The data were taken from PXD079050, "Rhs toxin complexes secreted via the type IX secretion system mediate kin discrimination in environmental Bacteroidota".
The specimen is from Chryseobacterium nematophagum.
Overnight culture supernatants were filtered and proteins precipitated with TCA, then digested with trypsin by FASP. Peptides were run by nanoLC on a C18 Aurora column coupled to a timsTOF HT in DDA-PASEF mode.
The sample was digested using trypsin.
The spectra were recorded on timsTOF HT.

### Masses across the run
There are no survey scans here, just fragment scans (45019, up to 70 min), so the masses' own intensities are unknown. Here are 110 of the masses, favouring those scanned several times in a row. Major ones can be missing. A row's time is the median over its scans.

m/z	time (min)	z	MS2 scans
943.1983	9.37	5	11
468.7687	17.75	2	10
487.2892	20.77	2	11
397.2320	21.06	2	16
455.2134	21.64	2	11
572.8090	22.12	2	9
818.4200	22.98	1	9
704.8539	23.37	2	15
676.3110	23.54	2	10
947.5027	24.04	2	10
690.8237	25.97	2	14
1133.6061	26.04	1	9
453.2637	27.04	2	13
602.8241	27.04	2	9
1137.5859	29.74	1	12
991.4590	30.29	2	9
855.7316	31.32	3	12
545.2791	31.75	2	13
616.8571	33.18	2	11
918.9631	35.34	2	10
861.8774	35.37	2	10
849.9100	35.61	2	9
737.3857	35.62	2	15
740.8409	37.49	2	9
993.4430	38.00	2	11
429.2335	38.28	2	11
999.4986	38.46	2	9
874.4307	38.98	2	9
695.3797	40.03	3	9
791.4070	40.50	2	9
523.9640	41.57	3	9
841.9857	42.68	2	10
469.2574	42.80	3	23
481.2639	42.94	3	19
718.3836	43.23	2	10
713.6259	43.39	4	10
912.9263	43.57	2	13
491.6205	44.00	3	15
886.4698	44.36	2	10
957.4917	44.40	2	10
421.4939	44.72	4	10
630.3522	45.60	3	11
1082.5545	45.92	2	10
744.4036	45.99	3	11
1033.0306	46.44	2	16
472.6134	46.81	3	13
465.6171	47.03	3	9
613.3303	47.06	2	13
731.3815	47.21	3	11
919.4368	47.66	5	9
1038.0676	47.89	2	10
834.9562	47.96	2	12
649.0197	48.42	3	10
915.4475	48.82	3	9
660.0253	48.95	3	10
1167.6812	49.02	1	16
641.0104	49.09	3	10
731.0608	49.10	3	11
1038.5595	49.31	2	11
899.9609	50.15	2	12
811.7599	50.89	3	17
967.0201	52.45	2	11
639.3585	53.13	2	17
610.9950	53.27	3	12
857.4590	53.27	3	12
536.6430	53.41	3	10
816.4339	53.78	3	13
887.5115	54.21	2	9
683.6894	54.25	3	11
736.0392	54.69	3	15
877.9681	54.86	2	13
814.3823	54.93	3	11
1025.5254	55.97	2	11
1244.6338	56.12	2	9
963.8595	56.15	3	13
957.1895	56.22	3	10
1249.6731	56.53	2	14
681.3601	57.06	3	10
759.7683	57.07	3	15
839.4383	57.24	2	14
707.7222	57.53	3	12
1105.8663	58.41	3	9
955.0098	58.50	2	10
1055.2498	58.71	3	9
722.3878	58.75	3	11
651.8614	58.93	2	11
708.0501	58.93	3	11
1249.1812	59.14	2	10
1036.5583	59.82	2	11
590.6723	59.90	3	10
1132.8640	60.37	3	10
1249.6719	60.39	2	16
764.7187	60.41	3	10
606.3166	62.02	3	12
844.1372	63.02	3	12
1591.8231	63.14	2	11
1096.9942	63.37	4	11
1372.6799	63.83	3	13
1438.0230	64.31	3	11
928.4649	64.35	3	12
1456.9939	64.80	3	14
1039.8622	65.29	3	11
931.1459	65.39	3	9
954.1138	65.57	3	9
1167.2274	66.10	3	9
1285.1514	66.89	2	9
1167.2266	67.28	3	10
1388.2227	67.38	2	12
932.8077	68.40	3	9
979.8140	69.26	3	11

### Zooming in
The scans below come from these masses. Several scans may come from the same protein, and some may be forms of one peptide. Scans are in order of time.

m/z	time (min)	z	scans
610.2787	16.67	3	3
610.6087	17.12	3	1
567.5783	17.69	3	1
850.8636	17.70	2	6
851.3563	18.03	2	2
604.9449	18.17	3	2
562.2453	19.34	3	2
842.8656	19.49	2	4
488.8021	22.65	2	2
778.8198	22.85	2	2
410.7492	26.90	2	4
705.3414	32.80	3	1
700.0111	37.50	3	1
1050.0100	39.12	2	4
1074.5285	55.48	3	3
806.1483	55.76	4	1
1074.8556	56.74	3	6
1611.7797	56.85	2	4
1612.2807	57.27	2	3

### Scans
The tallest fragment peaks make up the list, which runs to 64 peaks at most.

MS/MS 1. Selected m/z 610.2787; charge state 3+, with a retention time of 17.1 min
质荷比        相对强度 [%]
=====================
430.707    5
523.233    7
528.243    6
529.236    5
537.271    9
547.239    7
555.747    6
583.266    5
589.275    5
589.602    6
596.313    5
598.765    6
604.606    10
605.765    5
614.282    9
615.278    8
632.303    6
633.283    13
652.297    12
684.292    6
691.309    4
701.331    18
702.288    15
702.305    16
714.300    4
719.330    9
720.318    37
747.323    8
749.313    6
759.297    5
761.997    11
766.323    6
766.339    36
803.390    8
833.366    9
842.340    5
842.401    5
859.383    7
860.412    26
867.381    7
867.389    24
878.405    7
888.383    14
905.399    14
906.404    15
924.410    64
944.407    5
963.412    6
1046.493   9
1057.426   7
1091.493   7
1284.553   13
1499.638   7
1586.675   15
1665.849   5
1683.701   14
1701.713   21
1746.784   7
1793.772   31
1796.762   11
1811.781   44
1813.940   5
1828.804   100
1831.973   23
Suggested sequence: KNSSQSSWGTNDDM[Oxidation]KK
Reliability: almost certain
Next best: nothing close
Annotated peaks:
537.271  y4
652.297  y5
766.339  y6
867.389  y7
924.410  y8
555.747  y9^2
1284.553  y11
1499.638  y13
1586.675  y14
632.303  b6
719.330  b7
749.313  y6-NH3
803.390  y7-CH4SO
860.412  y8-CH4SO
906.404  y8-H2O
1046.493  y9-CH4SO
547.239  y9-NH3^2
1683.701  y15-NH3
528.243  b5-NH3
615.278  b6-NH3
702.305  b7-NH3
888.383  b8-NH3
604.606  prec-NH3^3
1828.804  prec

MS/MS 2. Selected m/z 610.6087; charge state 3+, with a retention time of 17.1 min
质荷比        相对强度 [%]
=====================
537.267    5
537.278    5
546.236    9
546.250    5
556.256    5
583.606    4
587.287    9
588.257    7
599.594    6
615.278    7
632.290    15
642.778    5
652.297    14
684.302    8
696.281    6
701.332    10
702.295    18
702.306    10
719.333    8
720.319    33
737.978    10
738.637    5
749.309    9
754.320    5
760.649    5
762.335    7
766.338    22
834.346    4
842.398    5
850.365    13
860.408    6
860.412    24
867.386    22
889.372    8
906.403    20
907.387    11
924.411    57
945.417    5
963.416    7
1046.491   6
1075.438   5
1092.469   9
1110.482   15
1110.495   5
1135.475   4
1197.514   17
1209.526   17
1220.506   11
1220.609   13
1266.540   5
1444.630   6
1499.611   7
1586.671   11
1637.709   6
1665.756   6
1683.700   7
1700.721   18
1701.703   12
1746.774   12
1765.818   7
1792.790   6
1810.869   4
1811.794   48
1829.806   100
Against scan 1, the neutral mass is about 0.99 Da heavier. The peaks in common include that scan's y4, y5, y6, y7, y8 and y14. Shifted by that mass: that scan's b7 to 720.319.
Suggested sequence: KN[Deamidated]SSQSSWGTNDDM[Oxidation]KK
Reliability: more likely than not
Next best: KNSSQ[Deamidated]SSWGTNDDM[Oxidation]KK, less likely
Annotated peaks, taking the likeliest candidate:
537.267  y4
652.297  y5
766.338  y6
867.386  y7
924.411  y8
1110.495  y9
1197.514  y10
642.778  y11^2
1586.671  y14
1701.703  y15
546.250  b5
720.319  b7
906.403  b8
963.416  b9
1683.700  b15
749.309  y6-NH3
850.365  y7-NH3
860.412  y8-CH4SO
907.387  y8-NH3
1046.491  y9-CH4SO
1092.469  y9-H2O
1266.540  y11-H2O
1637.709  y15-CH4SO
615.278  b6-H2O
702.306  b7-H2O
889.372  b8-NH3
945.417  b9-H2O
696.281  b13-NH3^2
1829.806  prec

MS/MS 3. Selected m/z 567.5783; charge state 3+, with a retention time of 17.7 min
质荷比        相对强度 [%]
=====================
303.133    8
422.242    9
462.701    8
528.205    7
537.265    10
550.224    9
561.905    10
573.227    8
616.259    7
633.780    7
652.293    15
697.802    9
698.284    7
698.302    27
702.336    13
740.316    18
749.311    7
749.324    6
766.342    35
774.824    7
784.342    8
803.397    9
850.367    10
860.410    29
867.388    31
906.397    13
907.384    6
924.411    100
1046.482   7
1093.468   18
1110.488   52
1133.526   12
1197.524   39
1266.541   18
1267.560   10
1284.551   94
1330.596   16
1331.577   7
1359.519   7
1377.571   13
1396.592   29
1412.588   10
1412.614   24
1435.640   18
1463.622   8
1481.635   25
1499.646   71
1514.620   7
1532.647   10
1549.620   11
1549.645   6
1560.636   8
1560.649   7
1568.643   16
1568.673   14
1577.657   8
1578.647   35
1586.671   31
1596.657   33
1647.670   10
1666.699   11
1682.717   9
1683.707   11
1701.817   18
Compared with scan 1, the neutral mass is about 128.10 Da lighter. Recurring here: scan 1's y4, y5, y6, y7, y8, y11, y13 and y14.
Suggested sequence: NSSQSSWGTNDDM[Oxidation]KK
Reliability: almost certain
Next best: nothing close
Annotated peaks:
422.242  y3
537.265  y4
652.293  y5
766.342  y6
867.388  y7
924.411  y8
462.701  y8^2
1110.488  y9
1197.524  y10
1284.551  y11
1412.614  y12
1499.646  y13
1586.671  y14
702.336  y6-CH4SO
749.311  y6-NH3
850.367  y7-NH3
860.410  y8-CH4SO
906.397  y8-H2O
907.384  y8-NH3
1093.468  y9-NH3
1133.526  y10-CH4SO
1266.541  y11-H2O
633.780  y11-H2O^2
697.802  y12-H2O^2
698.302  y12-NH3^2
1435.640  y13-CH4SO
1481.635  y13-H2O
1568.673  y14-H2O
573.227  b6-H2O
561.905  prec-NH3^3

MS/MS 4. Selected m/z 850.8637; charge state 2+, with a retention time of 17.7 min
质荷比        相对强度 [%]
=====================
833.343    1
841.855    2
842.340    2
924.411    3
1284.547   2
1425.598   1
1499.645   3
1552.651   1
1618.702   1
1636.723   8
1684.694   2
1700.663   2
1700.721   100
The same neutral mass as scan 3, at another charge and at about the same time. The peaks in common include scan 3's y8, y11 and y13.
Suggested sequence: NSSQSSWGTNDDM[Oxidation]KK
Reliability: about even
Next best: nothing close
Annotated peaks:
924.411  y8
1284.547  y11
1499.645  y13
841.855  prec-H2O^2
842.340  prec-NH3^2
1700.721  prec

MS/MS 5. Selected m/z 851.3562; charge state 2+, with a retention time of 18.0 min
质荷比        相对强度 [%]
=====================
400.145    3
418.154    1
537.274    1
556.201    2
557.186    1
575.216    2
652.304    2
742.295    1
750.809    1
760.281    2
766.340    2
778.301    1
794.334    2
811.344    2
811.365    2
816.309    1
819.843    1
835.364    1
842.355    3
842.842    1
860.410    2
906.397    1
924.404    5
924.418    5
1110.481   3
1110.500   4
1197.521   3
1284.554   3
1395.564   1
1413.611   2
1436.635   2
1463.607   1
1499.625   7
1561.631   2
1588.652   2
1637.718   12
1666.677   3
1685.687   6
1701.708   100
Compared with scan 3, the neutral mass is about 0.98 Da heavier. The peaks in common include scan 3's y4, y5, y6, y8, y9, y10 and y11. Shifted by that mass: that scan's y12 to 1413.611.
Suggested sequence: NSSQ[Deamidated]SSWGTNDDM[Oxidation]KK
Reliability: almost certain
Next best: nothing close
Annotated peaks:
537.274  y4
652.304  y5
766.340  y6
924.404  y8
1110.481  y9
1197.521  y10
1284.554  y11
1413.611  y12
750.809  y13^2
794.334  y14^2
418.154  b4
778.301  b7
860.410  y8-CH4SO
906.397  y8-H2O
1395.564  y12-H2O
1436.635  y13-CH4SO
742.295  y13-NH3^2
400.145  b4-H2O
760.281  b7-H2O
842.355  prec-H2O^2
842.842  prec-NH3^2
1701.708  prec

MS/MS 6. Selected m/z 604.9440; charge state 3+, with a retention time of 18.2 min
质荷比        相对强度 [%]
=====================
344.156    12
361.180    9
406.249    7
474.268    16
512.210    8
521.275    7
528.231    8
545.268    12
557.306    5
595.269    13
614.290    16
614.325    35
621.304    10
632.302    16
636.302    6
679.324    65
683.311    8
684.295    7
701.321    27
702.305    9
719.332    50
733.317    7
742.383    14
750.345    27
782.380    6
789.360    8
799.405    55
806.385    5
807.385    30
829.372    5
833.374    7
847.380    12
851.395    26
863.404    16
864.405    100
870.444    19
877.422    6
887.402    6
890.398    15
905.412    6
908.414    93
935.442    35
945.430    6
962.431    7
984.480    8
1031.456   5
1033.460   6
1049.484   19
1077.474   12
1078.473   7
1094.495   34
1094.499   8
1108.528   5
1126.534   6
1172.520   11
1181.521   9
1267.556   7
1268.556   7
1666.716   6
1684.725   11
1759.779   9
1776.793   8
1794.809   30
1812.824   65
Against scan 1, this peptide measures about 16.00 Da lighter. The peaks in common include that scan's b6 and b7. Shifted by that mass: that scan's y4 to 521.275, y5 to 636.302, y6 to 750.345, y7 to 851.395, y8 to 908.414.
Suggested sequence: KNSSQSSWGTNDDMKK
Reliability: almost certain
Next best: nothing close
Annotated peaks:
406.249  y3
521.275  y4
636.302  y5
750.345  y6
851.395  y7
908.414  y8
1094.495  y9
1181.521  y10
1268.556  y11
1684.725  y15
545.268  b5
632.302  b6
719.332  b7
905.412  b8
962.431  b9
1666.716  b15
733.317  y6-NH3
890.398  y8-H2O
1077.474  y9-NH3
614.290  b6-H2O
701.321  b7-H2O
702.305  b7-NH3
887.402  b8-H2O
877.422  a8
1812.824  prec
1078.473  y9-NH3 13C
Probably mixed in: GTNAGQGM[Oxidation]LEGR, 2+, precursor 603.78. Ions: b4 344.156, y3 361.180, y4 474.268, y5 621.304, y7 806.385, y8 863.404

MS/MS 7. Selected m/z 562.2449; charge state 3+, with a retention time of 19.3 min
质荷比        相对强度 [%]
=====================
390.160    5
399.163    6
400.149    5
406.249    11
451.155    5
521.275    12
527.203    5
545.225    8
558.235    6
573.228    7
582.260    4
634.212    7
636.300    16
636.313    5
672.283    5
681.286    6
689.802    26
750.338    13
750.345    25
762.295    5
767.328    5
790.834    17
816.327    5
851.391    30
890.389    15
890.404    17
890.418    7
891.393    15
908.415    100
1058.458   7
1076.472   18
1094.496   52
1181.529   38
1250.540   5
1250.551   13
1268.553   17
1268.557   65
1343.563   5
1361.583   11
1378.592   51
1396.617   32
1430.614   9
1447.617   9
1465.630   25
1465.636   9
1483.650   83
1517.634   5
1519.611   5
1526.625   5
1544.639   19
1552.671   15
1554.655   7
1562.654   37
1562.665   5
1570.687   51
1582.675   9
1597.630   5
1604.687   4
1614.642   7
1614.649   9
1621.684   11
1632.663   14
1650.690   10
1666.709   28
Relative to scan 3, this peptide measures about 16.00 Da lighter. Moved by the same mass: that scan's y3 to 406.249, y4 to 521.275, y5 to 636.300, y6 to 750.345, y7 to 851.391.
Suggested sequence: NSSQSSWGTNDDMKK
Reliability: almost certain
Next best: nothing close
Annotated peaks:
406.249  y3
521.275  y4
636.300  y5
750.345  y6
851.391  y7
908.415  y8
1094.496  y9
1181.529  y10
1268.557  y11
1396.617  y12
1483.650  y13
1570.687  y14
890.404  y8-H2O
891.393  y8-NH3
582.260  y10-H2O^2
1250.551  y11-H2O
689.802  y12-H2O^2
1465.636  y13-H2O
1552.671  y14-H2O
399.163  b4-H2O
400.149  b4-NH3
573.228  b6-H2O
816.327  b8-H2O
390.160  internal SSQS

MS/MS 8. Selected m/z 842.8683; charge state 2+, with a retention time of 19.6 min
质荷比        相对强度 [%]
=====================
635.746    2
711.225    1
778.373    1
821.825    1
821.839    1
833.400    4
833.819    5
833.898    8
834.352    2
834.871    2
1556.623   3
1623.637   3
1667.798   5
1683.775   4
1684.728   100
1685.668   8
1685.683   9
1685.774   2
Suggested sequence: KNSSQSSWGTNDDMK
Reliability: about even
Next best: nothing close
Annotated peaks:
1556.623  y14
834.352  prec-NH3^2
1684.728  prec

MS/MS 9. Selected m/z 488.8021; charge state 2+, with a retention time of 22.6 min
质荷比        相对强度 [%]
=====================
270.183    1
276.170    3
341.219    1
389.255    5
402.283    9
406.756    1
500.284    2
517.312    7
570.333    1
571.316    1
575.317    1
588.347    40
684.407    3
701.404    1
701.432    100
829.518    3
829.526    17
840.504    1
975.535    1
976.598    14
Suggested sequence: FKLADVKR
Reliability: almost certain
Next best: nothing close
Annotated peaks:
402.283  y3
517.312  y4
588.347  y5
701.432  y6
829.526  y7
276.170  b2
389.255  b3
575.317  b5
500.284  y4-NH3
570.333  y5-H2O
571.316  y5-NH3
684.407  y6-NH3
406.756  y7-NH3^2
976.598  prec

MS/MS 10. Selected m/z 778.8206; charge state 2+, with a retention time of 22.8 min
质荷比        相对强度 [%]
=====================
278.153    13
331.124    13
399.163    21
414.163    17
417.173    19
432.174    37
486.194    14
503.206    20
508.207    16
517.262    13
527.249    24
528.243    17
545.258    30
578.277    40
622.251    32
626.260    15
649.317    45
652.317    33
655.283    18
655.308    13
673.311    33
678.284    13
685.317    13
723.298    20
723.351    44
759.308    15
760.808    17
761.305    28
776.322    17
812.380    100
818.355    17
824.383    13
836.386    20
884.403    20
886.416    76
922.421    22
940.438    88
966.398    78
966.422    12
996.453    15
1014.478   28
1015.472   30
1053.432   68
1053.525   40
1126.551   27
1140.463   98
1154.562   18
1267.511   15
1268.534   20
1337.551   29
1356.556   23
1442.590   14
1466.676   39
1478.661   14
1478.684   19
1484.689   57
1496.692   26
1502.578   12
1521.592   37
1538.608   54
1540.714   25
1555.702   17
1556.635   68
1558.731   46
Relative to scan 7, the neutral mass is about 128.09 Da lighter. Shifted by that mass: scan 7's y5 to 508.207 (y4 here), y6 to 622.251 (y5 here), y7 to 723.298 (y6 here), y9 to 966.398 (y8 here), y10 to 1053.432 (y9 here).
Suggested sequence: NSSQSSWGTNDDMK
Reliability: almost certain
Next best: nothing close
Annotated peaks:
278.153  y2
508.207  y4
622.251  y5
723.298  y6
966.398  y8
1053.432  y9
1140.463  y10
1268.534  y11
678.284  y12^2
1442.590  y13
417.173  b4
1337.551  y12-H2O
399.163  b4-H2O
486.194  b5-H2O
759.308  b7-H2O
1556.635  prec
331.124  internal TND

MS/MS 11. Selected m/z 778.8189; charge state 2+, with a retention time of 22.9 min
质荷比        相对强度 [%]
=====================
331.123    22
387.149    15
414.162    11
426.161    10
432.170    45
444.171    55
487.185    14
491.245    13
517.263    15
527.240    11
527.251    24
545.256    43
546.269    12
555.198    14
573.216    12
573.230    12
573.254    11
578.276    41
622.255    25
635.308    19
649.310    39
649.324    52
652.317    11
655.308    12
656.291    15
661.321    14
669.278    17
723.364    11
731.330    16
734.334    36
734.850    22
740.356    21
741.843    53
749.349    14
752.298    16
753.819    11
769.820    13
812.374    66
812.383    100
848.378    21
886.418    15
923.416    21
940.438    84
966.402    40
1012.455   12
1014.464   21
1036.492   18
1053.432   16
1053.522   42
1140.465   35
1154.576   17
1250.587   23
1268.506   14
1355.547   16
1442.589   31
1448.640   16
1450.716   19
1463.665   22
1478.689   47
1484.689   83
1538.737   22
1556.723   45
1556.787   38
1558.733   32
The same precursor as scan 10 and at about the same time. Shared peaks include scan 10's y5, y8, y9, y10, y11 and y13.
Suggested sequence: NSSQSSWGTNDDMK
Reliability: highly likely
Next best: nothing close
Annotated peaks:
622.255  y5
966.402  y8
1053.432  y9
1140.465  y10
1268.506  y11
1355.547  y12
1442.589  y13
669.278  y12-H2O^2
487.185  b5-NH3
573.230  b6-H2O
769.820  prec-H2O^2

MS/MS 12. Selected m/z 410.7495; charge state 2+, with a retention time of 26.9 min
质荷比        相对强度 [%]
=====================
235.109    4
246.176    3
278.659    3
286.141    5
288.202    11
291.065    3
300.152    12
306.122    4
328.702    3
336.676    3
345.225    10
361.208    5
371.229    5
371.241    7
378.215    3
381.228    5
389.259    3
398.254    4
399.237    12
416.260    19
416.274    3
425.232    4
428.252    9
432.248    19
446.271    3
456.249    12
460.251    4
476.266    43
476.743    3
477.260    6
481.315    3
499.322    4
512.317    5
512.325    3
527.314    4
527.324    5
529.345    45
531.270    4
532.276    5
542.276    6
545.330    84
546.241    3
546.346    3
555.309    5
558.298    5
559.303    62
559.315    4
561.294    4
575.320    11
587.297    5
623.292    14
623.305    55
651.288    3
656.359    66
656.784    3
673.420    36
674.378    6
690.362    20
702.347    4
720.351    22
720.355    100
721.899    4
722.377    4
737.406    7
Against scan 9, this peptide measures about 156.11 Da lighter. Recurring here: that scan's b3 and b5. Moved by the same mass: scan 9's y4 to 361.208 (y3 here), y5 to 432.248 (y4 here), y6 to 545.330 (y5 here), y7 to 673.420 (y6 here).
Suggested sequence: FKLADVK
Reliability: almost certain
Next best: nothing close
Annotated peaks:
361.208  y3
432.248  y4
545.330  y5
673.420  y6
389.259  b3
575.320  b5
674.378  b6
527.314  y5-H2O
328.702  y6-NH3^2
371.241  b3-H2O
558.298  b5-NH3
286.141  internal ADV
428.252  internal KLAD

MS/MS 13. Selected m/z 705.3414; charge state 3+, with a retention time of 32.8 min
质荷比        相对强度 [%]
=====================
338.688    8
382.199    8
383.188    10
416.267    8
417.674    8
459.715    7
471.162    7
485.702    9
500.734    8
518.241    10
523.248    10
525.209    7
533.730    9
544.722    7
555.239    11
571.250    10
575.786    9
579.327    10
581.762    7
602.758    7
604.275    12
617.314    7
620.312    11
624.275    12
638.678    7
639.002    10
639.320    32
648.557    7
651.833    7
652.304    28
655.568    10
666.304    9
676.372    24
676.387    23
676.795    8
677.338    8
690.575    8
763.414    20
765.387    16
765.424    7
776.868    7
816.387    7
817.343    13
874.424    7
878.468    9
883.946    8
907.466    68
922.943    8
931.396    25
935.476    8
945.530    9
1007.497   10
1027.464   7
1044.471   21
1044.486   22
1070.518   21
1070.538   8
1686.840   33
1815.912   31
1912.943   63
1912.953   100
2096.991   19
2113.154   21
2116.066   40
Suggested sequence: SNPELM[Oxidation]QKYELLEM[Oxidation]QTK
Reliability: almost certain
Next best: nothing close
Annotated peaks:
523.248  y4
652.304  y5
765.387  y6
383.188  y6^2
878.468  y7
1007.497  y8
1686.840  y13
1815.912  y14
1912.943  y15

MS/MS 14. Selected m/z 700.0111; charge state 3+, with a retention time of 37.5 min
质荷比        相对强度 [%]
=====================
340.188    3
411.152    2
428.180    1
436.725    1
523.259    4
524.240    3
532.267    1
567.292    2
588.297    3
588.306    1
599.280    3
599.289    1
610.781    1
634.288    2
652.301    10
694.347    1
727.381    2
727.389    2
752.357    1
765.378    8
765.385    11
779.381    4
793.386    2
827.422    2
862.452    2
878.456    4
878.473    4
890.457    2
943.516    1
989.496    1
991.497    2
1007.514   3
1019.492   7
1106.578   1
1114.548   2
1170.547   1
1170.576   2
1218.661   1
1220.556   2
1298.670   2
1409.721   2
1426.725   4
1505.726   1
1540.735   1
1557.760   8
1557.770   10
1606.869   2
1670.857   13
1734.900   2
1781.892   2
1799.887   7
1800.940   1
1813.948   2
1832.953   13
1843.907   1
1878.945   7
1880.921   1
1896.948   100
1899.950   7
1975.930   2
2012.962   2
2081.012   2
Compared with scan 13, this peptide measures about 15.99 Da lighter. Recurring here: scan 13's y4, y5, y6, y7 and y8. Shifted by that mass: that scan's y13 to 1670.857, y14 to 1799.887, y15 to 1896.948.
Suggested sequence: SNPELMQKYELLEM[Oxidation]QTK
Reliability: almost certain
Next best: nothing close
Annotated peaks:
523.259  y4
652.301  y5
765.378  y6
878.473  y7
1007.514  y8
1170.576  y9
1298.670  y10
1426.725  y11
1557.770  y12
779.381  y12^2
1670.857  y13
1799.887  y14
1896.948  y15
428.180  b4
1220.556  b10
610.781  b10^2
588.297  y5-CH4SO
634.288  y5-H2O
943.516  y8-CH4SO
989.496  y8-H2O
1106.578  y9-CH4SO
1409.721  y11-NH3
1540.735  y12-NH3
827.422  y13-NH3^2
1781.892  y14-H2O
1832.953  y15-CH4SO
1878.945  y15-H2O
411.152  b4-NH3
524.240  b5-NH3
1557.760  b13-H2O
694.347  prec-NH3^3
340.188  internal PEL
599.289  internal PELMQ
727.381  internal PELMQK

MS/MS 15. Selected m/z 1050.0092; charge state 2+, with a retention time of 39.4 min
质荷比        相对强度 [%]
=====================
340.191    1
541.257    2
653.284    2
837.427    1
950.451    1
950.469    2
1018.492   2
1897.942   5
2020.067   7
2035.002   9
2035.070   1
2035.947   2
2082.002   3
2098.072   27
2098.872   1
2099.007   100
Suggested sequence: SNPELMQKYELLEM[Oxidation]Q[Deamidated]TK
Reliability: less likely
Next best: nothing close
Annotated peaks:
653.284  y5
1897.942  y15
541.257  b5
2099.007  prec

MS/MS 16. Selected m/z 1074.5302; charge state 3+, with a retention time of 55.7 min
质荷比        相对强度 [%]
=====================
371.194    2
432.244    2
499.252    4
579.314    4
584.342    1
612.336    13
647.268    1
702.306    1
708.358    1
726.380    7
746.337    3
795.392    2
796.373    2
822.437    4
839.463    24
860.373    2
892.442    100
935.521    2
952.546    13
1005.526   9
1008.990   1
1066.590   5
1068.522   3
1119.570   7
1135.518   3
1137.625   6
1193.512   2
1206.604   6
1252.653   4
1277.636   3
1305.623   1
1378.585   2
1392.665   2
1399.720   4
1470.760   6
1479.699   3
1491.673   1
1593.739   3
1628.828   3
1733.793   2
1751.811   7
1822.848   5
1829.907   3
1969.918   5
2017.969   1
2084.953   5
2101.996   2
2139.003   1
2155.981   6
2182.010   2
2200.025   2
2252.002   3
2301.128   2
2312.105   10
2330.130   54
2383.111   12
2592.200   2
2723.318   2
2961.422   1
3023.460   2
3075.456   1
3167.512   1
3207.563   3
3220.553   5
Suggested sequence: IEQQINILNADFAGTNSDASNIPSEFDAVK
Reliability: almost certain
Next best: nothing close
Annotated peaks:
432.244  y4
579.314  y5
708.358  y6
795.392  y7
892.442  y8
1005.526  y9
1119.570  y10
1206.604  y11
1277.636  y12
1392.665  y13
1479.699  y14
1593.739  y15
1751.811  y17
1822.848  y18
1969.918  y19
2084.953  y20
2155.981  y21
1135.518  y22^2
2383.111  y23
1305.623  y25^2
2723.318  y26
371.194  b3
499.252  b4
612.336  b5
726.380  b6
839.463  b7
952.546  b8
1066.590  b9
1137.625  b10
1252.653  b11
1399.720  b12
1470.760  b13
1628.828  b15
1829.907  b17
2330.130  b22
3075.456  b29
1733.793  y17-H2O
2252.002  y22-H2O
2961.422  y28-H2O
822.437  b7-NH3
935.521  b8-NH3
2200.025  b21-NH3
2312.105  b22-H2O
584.342  a5
1068.522  prec-H2O^3
647.268  internal PSEFDA

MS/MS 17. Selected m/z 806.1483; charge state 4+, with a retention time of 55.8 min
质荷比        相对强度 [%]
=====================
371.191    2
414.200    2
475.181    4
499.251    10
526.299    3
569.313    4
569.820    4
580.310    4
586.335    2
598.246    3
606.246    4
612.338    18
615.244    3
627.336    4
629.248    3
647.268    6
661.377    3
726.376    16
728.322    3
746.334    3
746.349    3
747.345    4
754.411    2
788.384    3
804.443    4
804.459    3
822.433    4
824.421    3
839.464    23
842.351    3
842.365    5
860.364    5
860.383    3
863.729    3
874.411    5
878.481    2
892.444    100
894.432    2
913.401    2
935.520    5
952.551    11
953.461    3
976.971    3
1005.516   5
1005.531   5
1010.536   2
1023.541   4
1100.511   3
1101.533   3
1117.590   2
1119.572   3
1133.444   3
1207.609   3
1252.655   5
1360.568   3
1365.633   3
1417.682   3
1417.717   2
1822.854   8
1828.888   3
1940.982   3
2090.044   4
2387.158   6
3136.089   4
The same neutral mass as scan 16, at another charge and at about the same time. Shared peaks include scan 16's b6, b7, b8, b11, y8, y9, y10 and y18.
Suggested sequence: IEQQINILNADFAGTNSDASNIPSEFDAVK
Reliability: highly likely
Next best: nothing close
Annotated peaks:
892.444  y8
1005.531  y9
1119.572  y10
1822.854  y18
371.191  b3
499.251  b4
612.338  b5
726.376  b6
839.464  b7
952.551  b8
1252.655  b11
1417.682  y27-NH3^2
822.433  b7-NH3
935.520  b8-NH3
414.200  internal LNAD
647.268  internal PSEFDA

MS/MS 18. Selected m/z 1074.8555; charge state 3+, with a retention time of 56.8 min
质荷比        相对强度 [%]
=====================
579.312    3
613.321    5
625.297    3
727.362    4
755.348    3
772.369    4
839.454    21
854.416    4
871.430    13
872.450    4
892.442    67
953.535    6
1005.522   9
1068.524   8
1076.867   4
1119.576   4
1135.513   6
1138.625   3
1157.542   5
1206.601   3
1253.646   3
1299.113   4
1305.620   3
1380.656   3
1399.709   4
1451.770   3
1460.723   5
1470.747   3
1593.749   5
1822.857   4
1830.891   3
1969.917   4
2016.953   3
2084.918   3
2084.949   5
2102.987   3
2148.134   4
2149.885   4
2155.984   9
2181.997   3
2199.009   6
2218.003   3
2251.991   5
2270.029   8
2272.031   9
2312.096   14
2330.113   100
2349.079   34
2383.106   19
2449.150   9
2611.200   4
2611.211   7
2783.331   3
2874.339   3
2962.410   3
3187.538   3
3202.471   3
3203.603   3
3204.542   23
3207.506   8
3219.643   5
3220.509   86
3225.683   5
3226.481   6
Suggested sequence: IEQQ[Deamidated]INILNADFAGTNSDASNIPSEFDAVK
Reliability: about even
Next best: IEQ[Deamidated]QINILNADFAGTNSDASNIPSEFDAVK, about even
Annotated peaks, taking the likeliest candidate:
579.312  y5
892.442  y8
1005.522  y9
1119.576  y10
1206.601  y11
1593.749  y15
1822.857  y18
1969.917  y19
2084.949  y20
2155.984  y21
2270.029  y22
1135.513  y22^2
2383.106  y23
1305.620  y25^2
613.321  b5
727.362  b6
953.535  b8
1138.625  b10
1253.646  b11
1830.891  b17
2016.953  b19
2218.003  b21
2251.991  y22-H2O
2962.410  y28-H2O

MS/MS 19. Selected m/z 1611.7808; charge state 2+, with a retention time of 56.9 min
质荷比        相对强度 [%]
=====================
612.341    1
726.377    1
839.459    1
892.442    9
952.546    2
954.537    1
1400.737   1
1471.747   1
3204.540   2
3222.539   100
Suggested sequence: IEQQINILN[Deamidated]ADFAGTNSDASNIPSEFDAVK
Reliability: about even
Next best: nothing close
Annotated peaks:
892.442  y8
612.341  b5
726.377  b6
839.459  b7
952.546  b8
1471.747  b13
3222.539  prec

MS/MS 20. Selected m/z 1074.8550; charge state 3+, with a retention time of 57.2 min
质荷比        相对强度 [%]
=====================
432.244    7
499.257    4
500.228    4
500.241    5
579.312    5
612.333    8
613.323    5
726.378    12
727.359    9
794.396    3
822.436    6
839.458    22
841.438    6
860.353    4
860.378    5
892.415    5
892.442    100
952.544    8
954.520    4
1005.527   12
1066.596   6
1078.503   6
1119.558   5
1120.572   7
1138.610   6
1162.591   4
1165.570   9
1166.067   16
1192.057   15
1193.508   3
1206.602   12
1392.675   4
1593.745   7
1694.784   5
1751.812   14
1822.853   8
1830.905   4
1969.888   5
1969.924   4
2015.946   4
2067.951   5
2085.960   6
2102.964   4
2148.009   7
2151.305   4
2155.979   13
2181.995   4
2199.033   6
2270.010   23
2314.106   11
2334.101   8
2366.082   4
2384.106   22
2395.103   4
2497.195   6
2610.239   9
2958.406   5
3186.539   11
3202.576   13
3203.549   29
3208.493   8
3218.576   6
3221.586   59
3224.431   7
Suggested sequence: IEQQINILNADFAGTNSDASNIPSEFDAVK isolated at M+1
Reliability: highly likely
Next best: nothing close
Annotated peaks:
432.244  y4
579.312  y5
892.442  y8
1005.527  y9
1119.558  y10
1206.602  y11
1392.675  y13
1593.745  y15
1694.784  y16
1751.812  y17
1822.853  y18
1969.924  y19
2155.979  y21
1078.503  y21^2
2270.010  y22
1192.057  y23^2
2610.239  y25
499.257  b4
612.333  b5
726.378  b6
839.458  b7
952.544  b8
1066.596  b9
2015.946  b19
2102.964  b20
2067.951  y20-NH3
2366.082  y23-NH3
822.436  b7-NH3
2085.960  b20-NH3
2199.033  b21-H2O
2497.195  b24-NH3
2958.406  b28-H2O

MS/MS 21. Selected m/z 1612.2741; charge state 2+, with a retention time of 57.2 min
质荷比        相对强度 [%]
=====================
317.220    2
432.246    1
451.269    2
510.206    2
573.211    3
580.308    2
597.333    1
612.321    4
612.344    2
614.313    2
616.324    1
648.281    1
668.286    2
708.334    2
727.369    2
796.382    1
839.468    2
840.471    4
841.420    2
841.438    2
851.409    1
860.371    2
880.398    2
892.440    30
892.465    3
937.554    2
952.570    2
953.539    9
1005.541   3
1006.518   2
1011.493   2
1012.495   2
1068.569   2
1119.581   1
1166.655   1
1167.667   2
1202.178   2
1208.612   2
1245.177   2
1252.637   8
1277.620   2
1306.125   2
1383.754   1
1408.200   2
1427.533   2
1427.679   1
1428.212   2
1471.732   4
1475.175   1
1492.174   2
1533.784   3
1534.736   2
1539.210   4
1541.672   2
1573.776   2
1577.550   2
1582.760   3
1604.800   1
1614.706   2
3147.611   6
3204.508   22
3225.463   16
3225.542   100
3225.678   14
Suggested sequence: IEQQIN[Deamidated]ILN[Deamidated]ADFAGTNSDASNIPSEFDAVK
Reliability: about even
Next best: IEQQIN[Deamidated]ILNADFAGTN[Deamidated]SDASNIPSEFDAVK, less likely; IEQ[Deamidated]QINILN[Deamidated]ADFAGTNSDASNIPSEFDAVK, less likely; IEQQ[Deamidated]INILN[Deamidated]ADFAGTNSDASNIPSEFDAVK, less likely
Annotated peaks, taking the likeliest candidate:
317.220  y3
432.246  y4
892.440  y8
1005.541  y9
1119.581  y10
1277.620  y12
612.344  b5
727.369  b6
953.539  b8
1068.569  b9

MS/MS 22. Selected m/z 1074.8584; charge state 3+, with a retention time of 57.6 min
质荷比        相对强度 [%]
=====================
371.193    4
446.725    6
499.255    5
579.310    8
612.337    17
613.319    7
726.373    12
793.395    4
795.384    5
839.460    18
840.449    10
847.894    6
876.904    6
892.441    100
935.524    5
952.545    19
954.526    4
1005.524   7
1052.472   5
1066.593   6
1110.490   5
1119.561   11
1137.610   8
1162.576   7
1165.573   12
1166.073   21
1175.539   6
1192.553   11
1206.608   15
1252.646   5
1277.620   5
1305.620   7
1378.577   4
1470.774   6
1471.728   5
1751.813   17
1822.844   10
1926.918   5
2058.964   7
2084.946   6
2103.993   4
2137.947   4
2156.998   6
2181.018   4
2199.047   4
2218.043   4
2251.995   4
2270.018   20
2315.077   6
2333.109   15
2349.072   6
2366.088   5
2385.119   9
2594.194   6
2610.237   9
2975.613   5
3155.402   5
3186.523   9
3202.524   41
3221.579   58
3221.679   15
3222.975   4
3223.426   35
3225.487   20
Suggested sequence: IEQQINILNADFAGTNSDASNIPSEFDAVK isolated at M+1
Reliability: highly likely
Next best: nothing close
Annotated peaks:
579.310  y5
795.384  y7
892.441  y8
446.725  y8^2
1005.524  y9
1119.561  y10
1206.608  y11
1277.620  y12
847.894  y16^2
1751.813  y17
1822.844  y18
2084.946  y20
2270.018  y22
2610.237  y25
1305.620  y25^2
371.193  b3
499.255  b4
612.337  b5
726.373  b6
839.460  b7
952.545  b8
1066.593  b9
1137.610  b10
1252.646  b11
1470.774  b13
2137.947  y21-H2O
2251.995  y22-H2O
2366.088  y23-NH3
935.524  b8-NH3
1926.918  b18-H2O
2199.047  b21-H2O

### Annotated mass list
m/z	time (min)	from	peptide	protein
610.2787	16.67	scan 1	KNSSQSSWGTNDDM[Oxidation]KK	Zinc metalloprotease (A0A3M7LD45)
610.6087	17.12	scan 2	KN[Deamidated]SSQSSWGTNDDM[Oxidation]KK (site uncertain)	Zinc metalloprotease (A0A3M7LD45)
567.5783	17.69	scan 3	NSSQSSWGTNDDM[Oxidation]KK	Zinc metalloprotease (A0A3M7LD45)
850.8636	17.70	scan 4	NSSQSSWGTNDDM[Oxidation]KK (uncertain)	Zinc metalloprotease (A0A3M7LD45), if the peptide is right
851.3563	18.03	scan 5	NSSQ[Deamidated]SSWGTNDDM[Oxidation]KK	Zinc metalloprotease (A0A3M7LD45)
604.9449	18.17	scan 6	KNSSQSSWGTNDDMKK	Zinc metalloprotease (A0A3M7LD45)
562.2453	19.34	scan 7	NSSQSSWGTNDDMKK	Zinc metalloprotease (A0A3M7LD45)
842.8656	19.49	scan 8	KNSSQSSWGTNDDMK (uncertain)	Zinc metalloprotease (A0A3M7LD45), if the peptide is right
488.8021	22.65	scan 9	FKLADVKR	Zinc metalloprotease (A0A3M7LD45)
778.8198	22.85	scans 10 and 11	NSSQSSWGTNDDMK	Zinc metalloprotease (A0A3M7LD45)
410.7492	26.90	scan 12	FKLADVK	Zinc metalloprotease (A0A3M7LD45)
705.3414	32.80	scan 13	SNPELM[Oxidation]QKYELLEM[Oxidation]QTK	Zinc metalloprotease (A0A3M7LD45)
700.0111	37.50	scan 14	SNPELMQKYELLEM[Oxidation]QTK	Zinc metalloprotease (A0A3M7LD45)
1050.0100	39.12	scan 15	SNPELMQKYELLEM[Oxidation]Q[Deamidated]TK (only a guess)	Zinc metalloprotease (A0A3M7LD45), if the peptide is right
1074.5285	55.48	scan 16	IEQQINILNADFAGTNSDASNIPSEFDAVK	Zinc metalloprotease (A0A3M7LD45)
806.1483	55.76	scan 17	IEQQINILNADFAGTNSDASNIPSEFDAVK	Zinc metalloprotease (A0A3M7LD45)
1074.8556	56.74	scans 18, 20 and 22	IEQQINILNADFAGTNSDASNIPSEFDAVK isolated at M+1	Zinc metalloprotease (A0A3M7LD45)
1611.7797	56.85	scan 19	IEQQINILN[Deamidated]ADFAGTNSDASNIPSEFDAVK (only a guess)	Zinc metalloprotease (A0A3M7LD45), if the peptide is right
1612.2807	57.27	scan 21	IEQQIN[Deamidated]ILN[Deamidated]ADFAGTNSDASNIPSEFDAVK (only a guess)	Zinc metalloprotease (A0A3M7LD45), if the peptide is right

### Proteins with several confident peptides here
- Scans 1, 2, 3, 5, 6, 7, 9, 10, 11, 12, 13, 14, 16, 17, 18, 20 and 22: 7 peptides of Zinc metalloprotease (D1632_04510, A0A3M7LD45). These scans cover residues 56-72, 111-140 and 148-171 of its 330 residues. Scans 4, 8, 15, 19 and 21 may belong here too.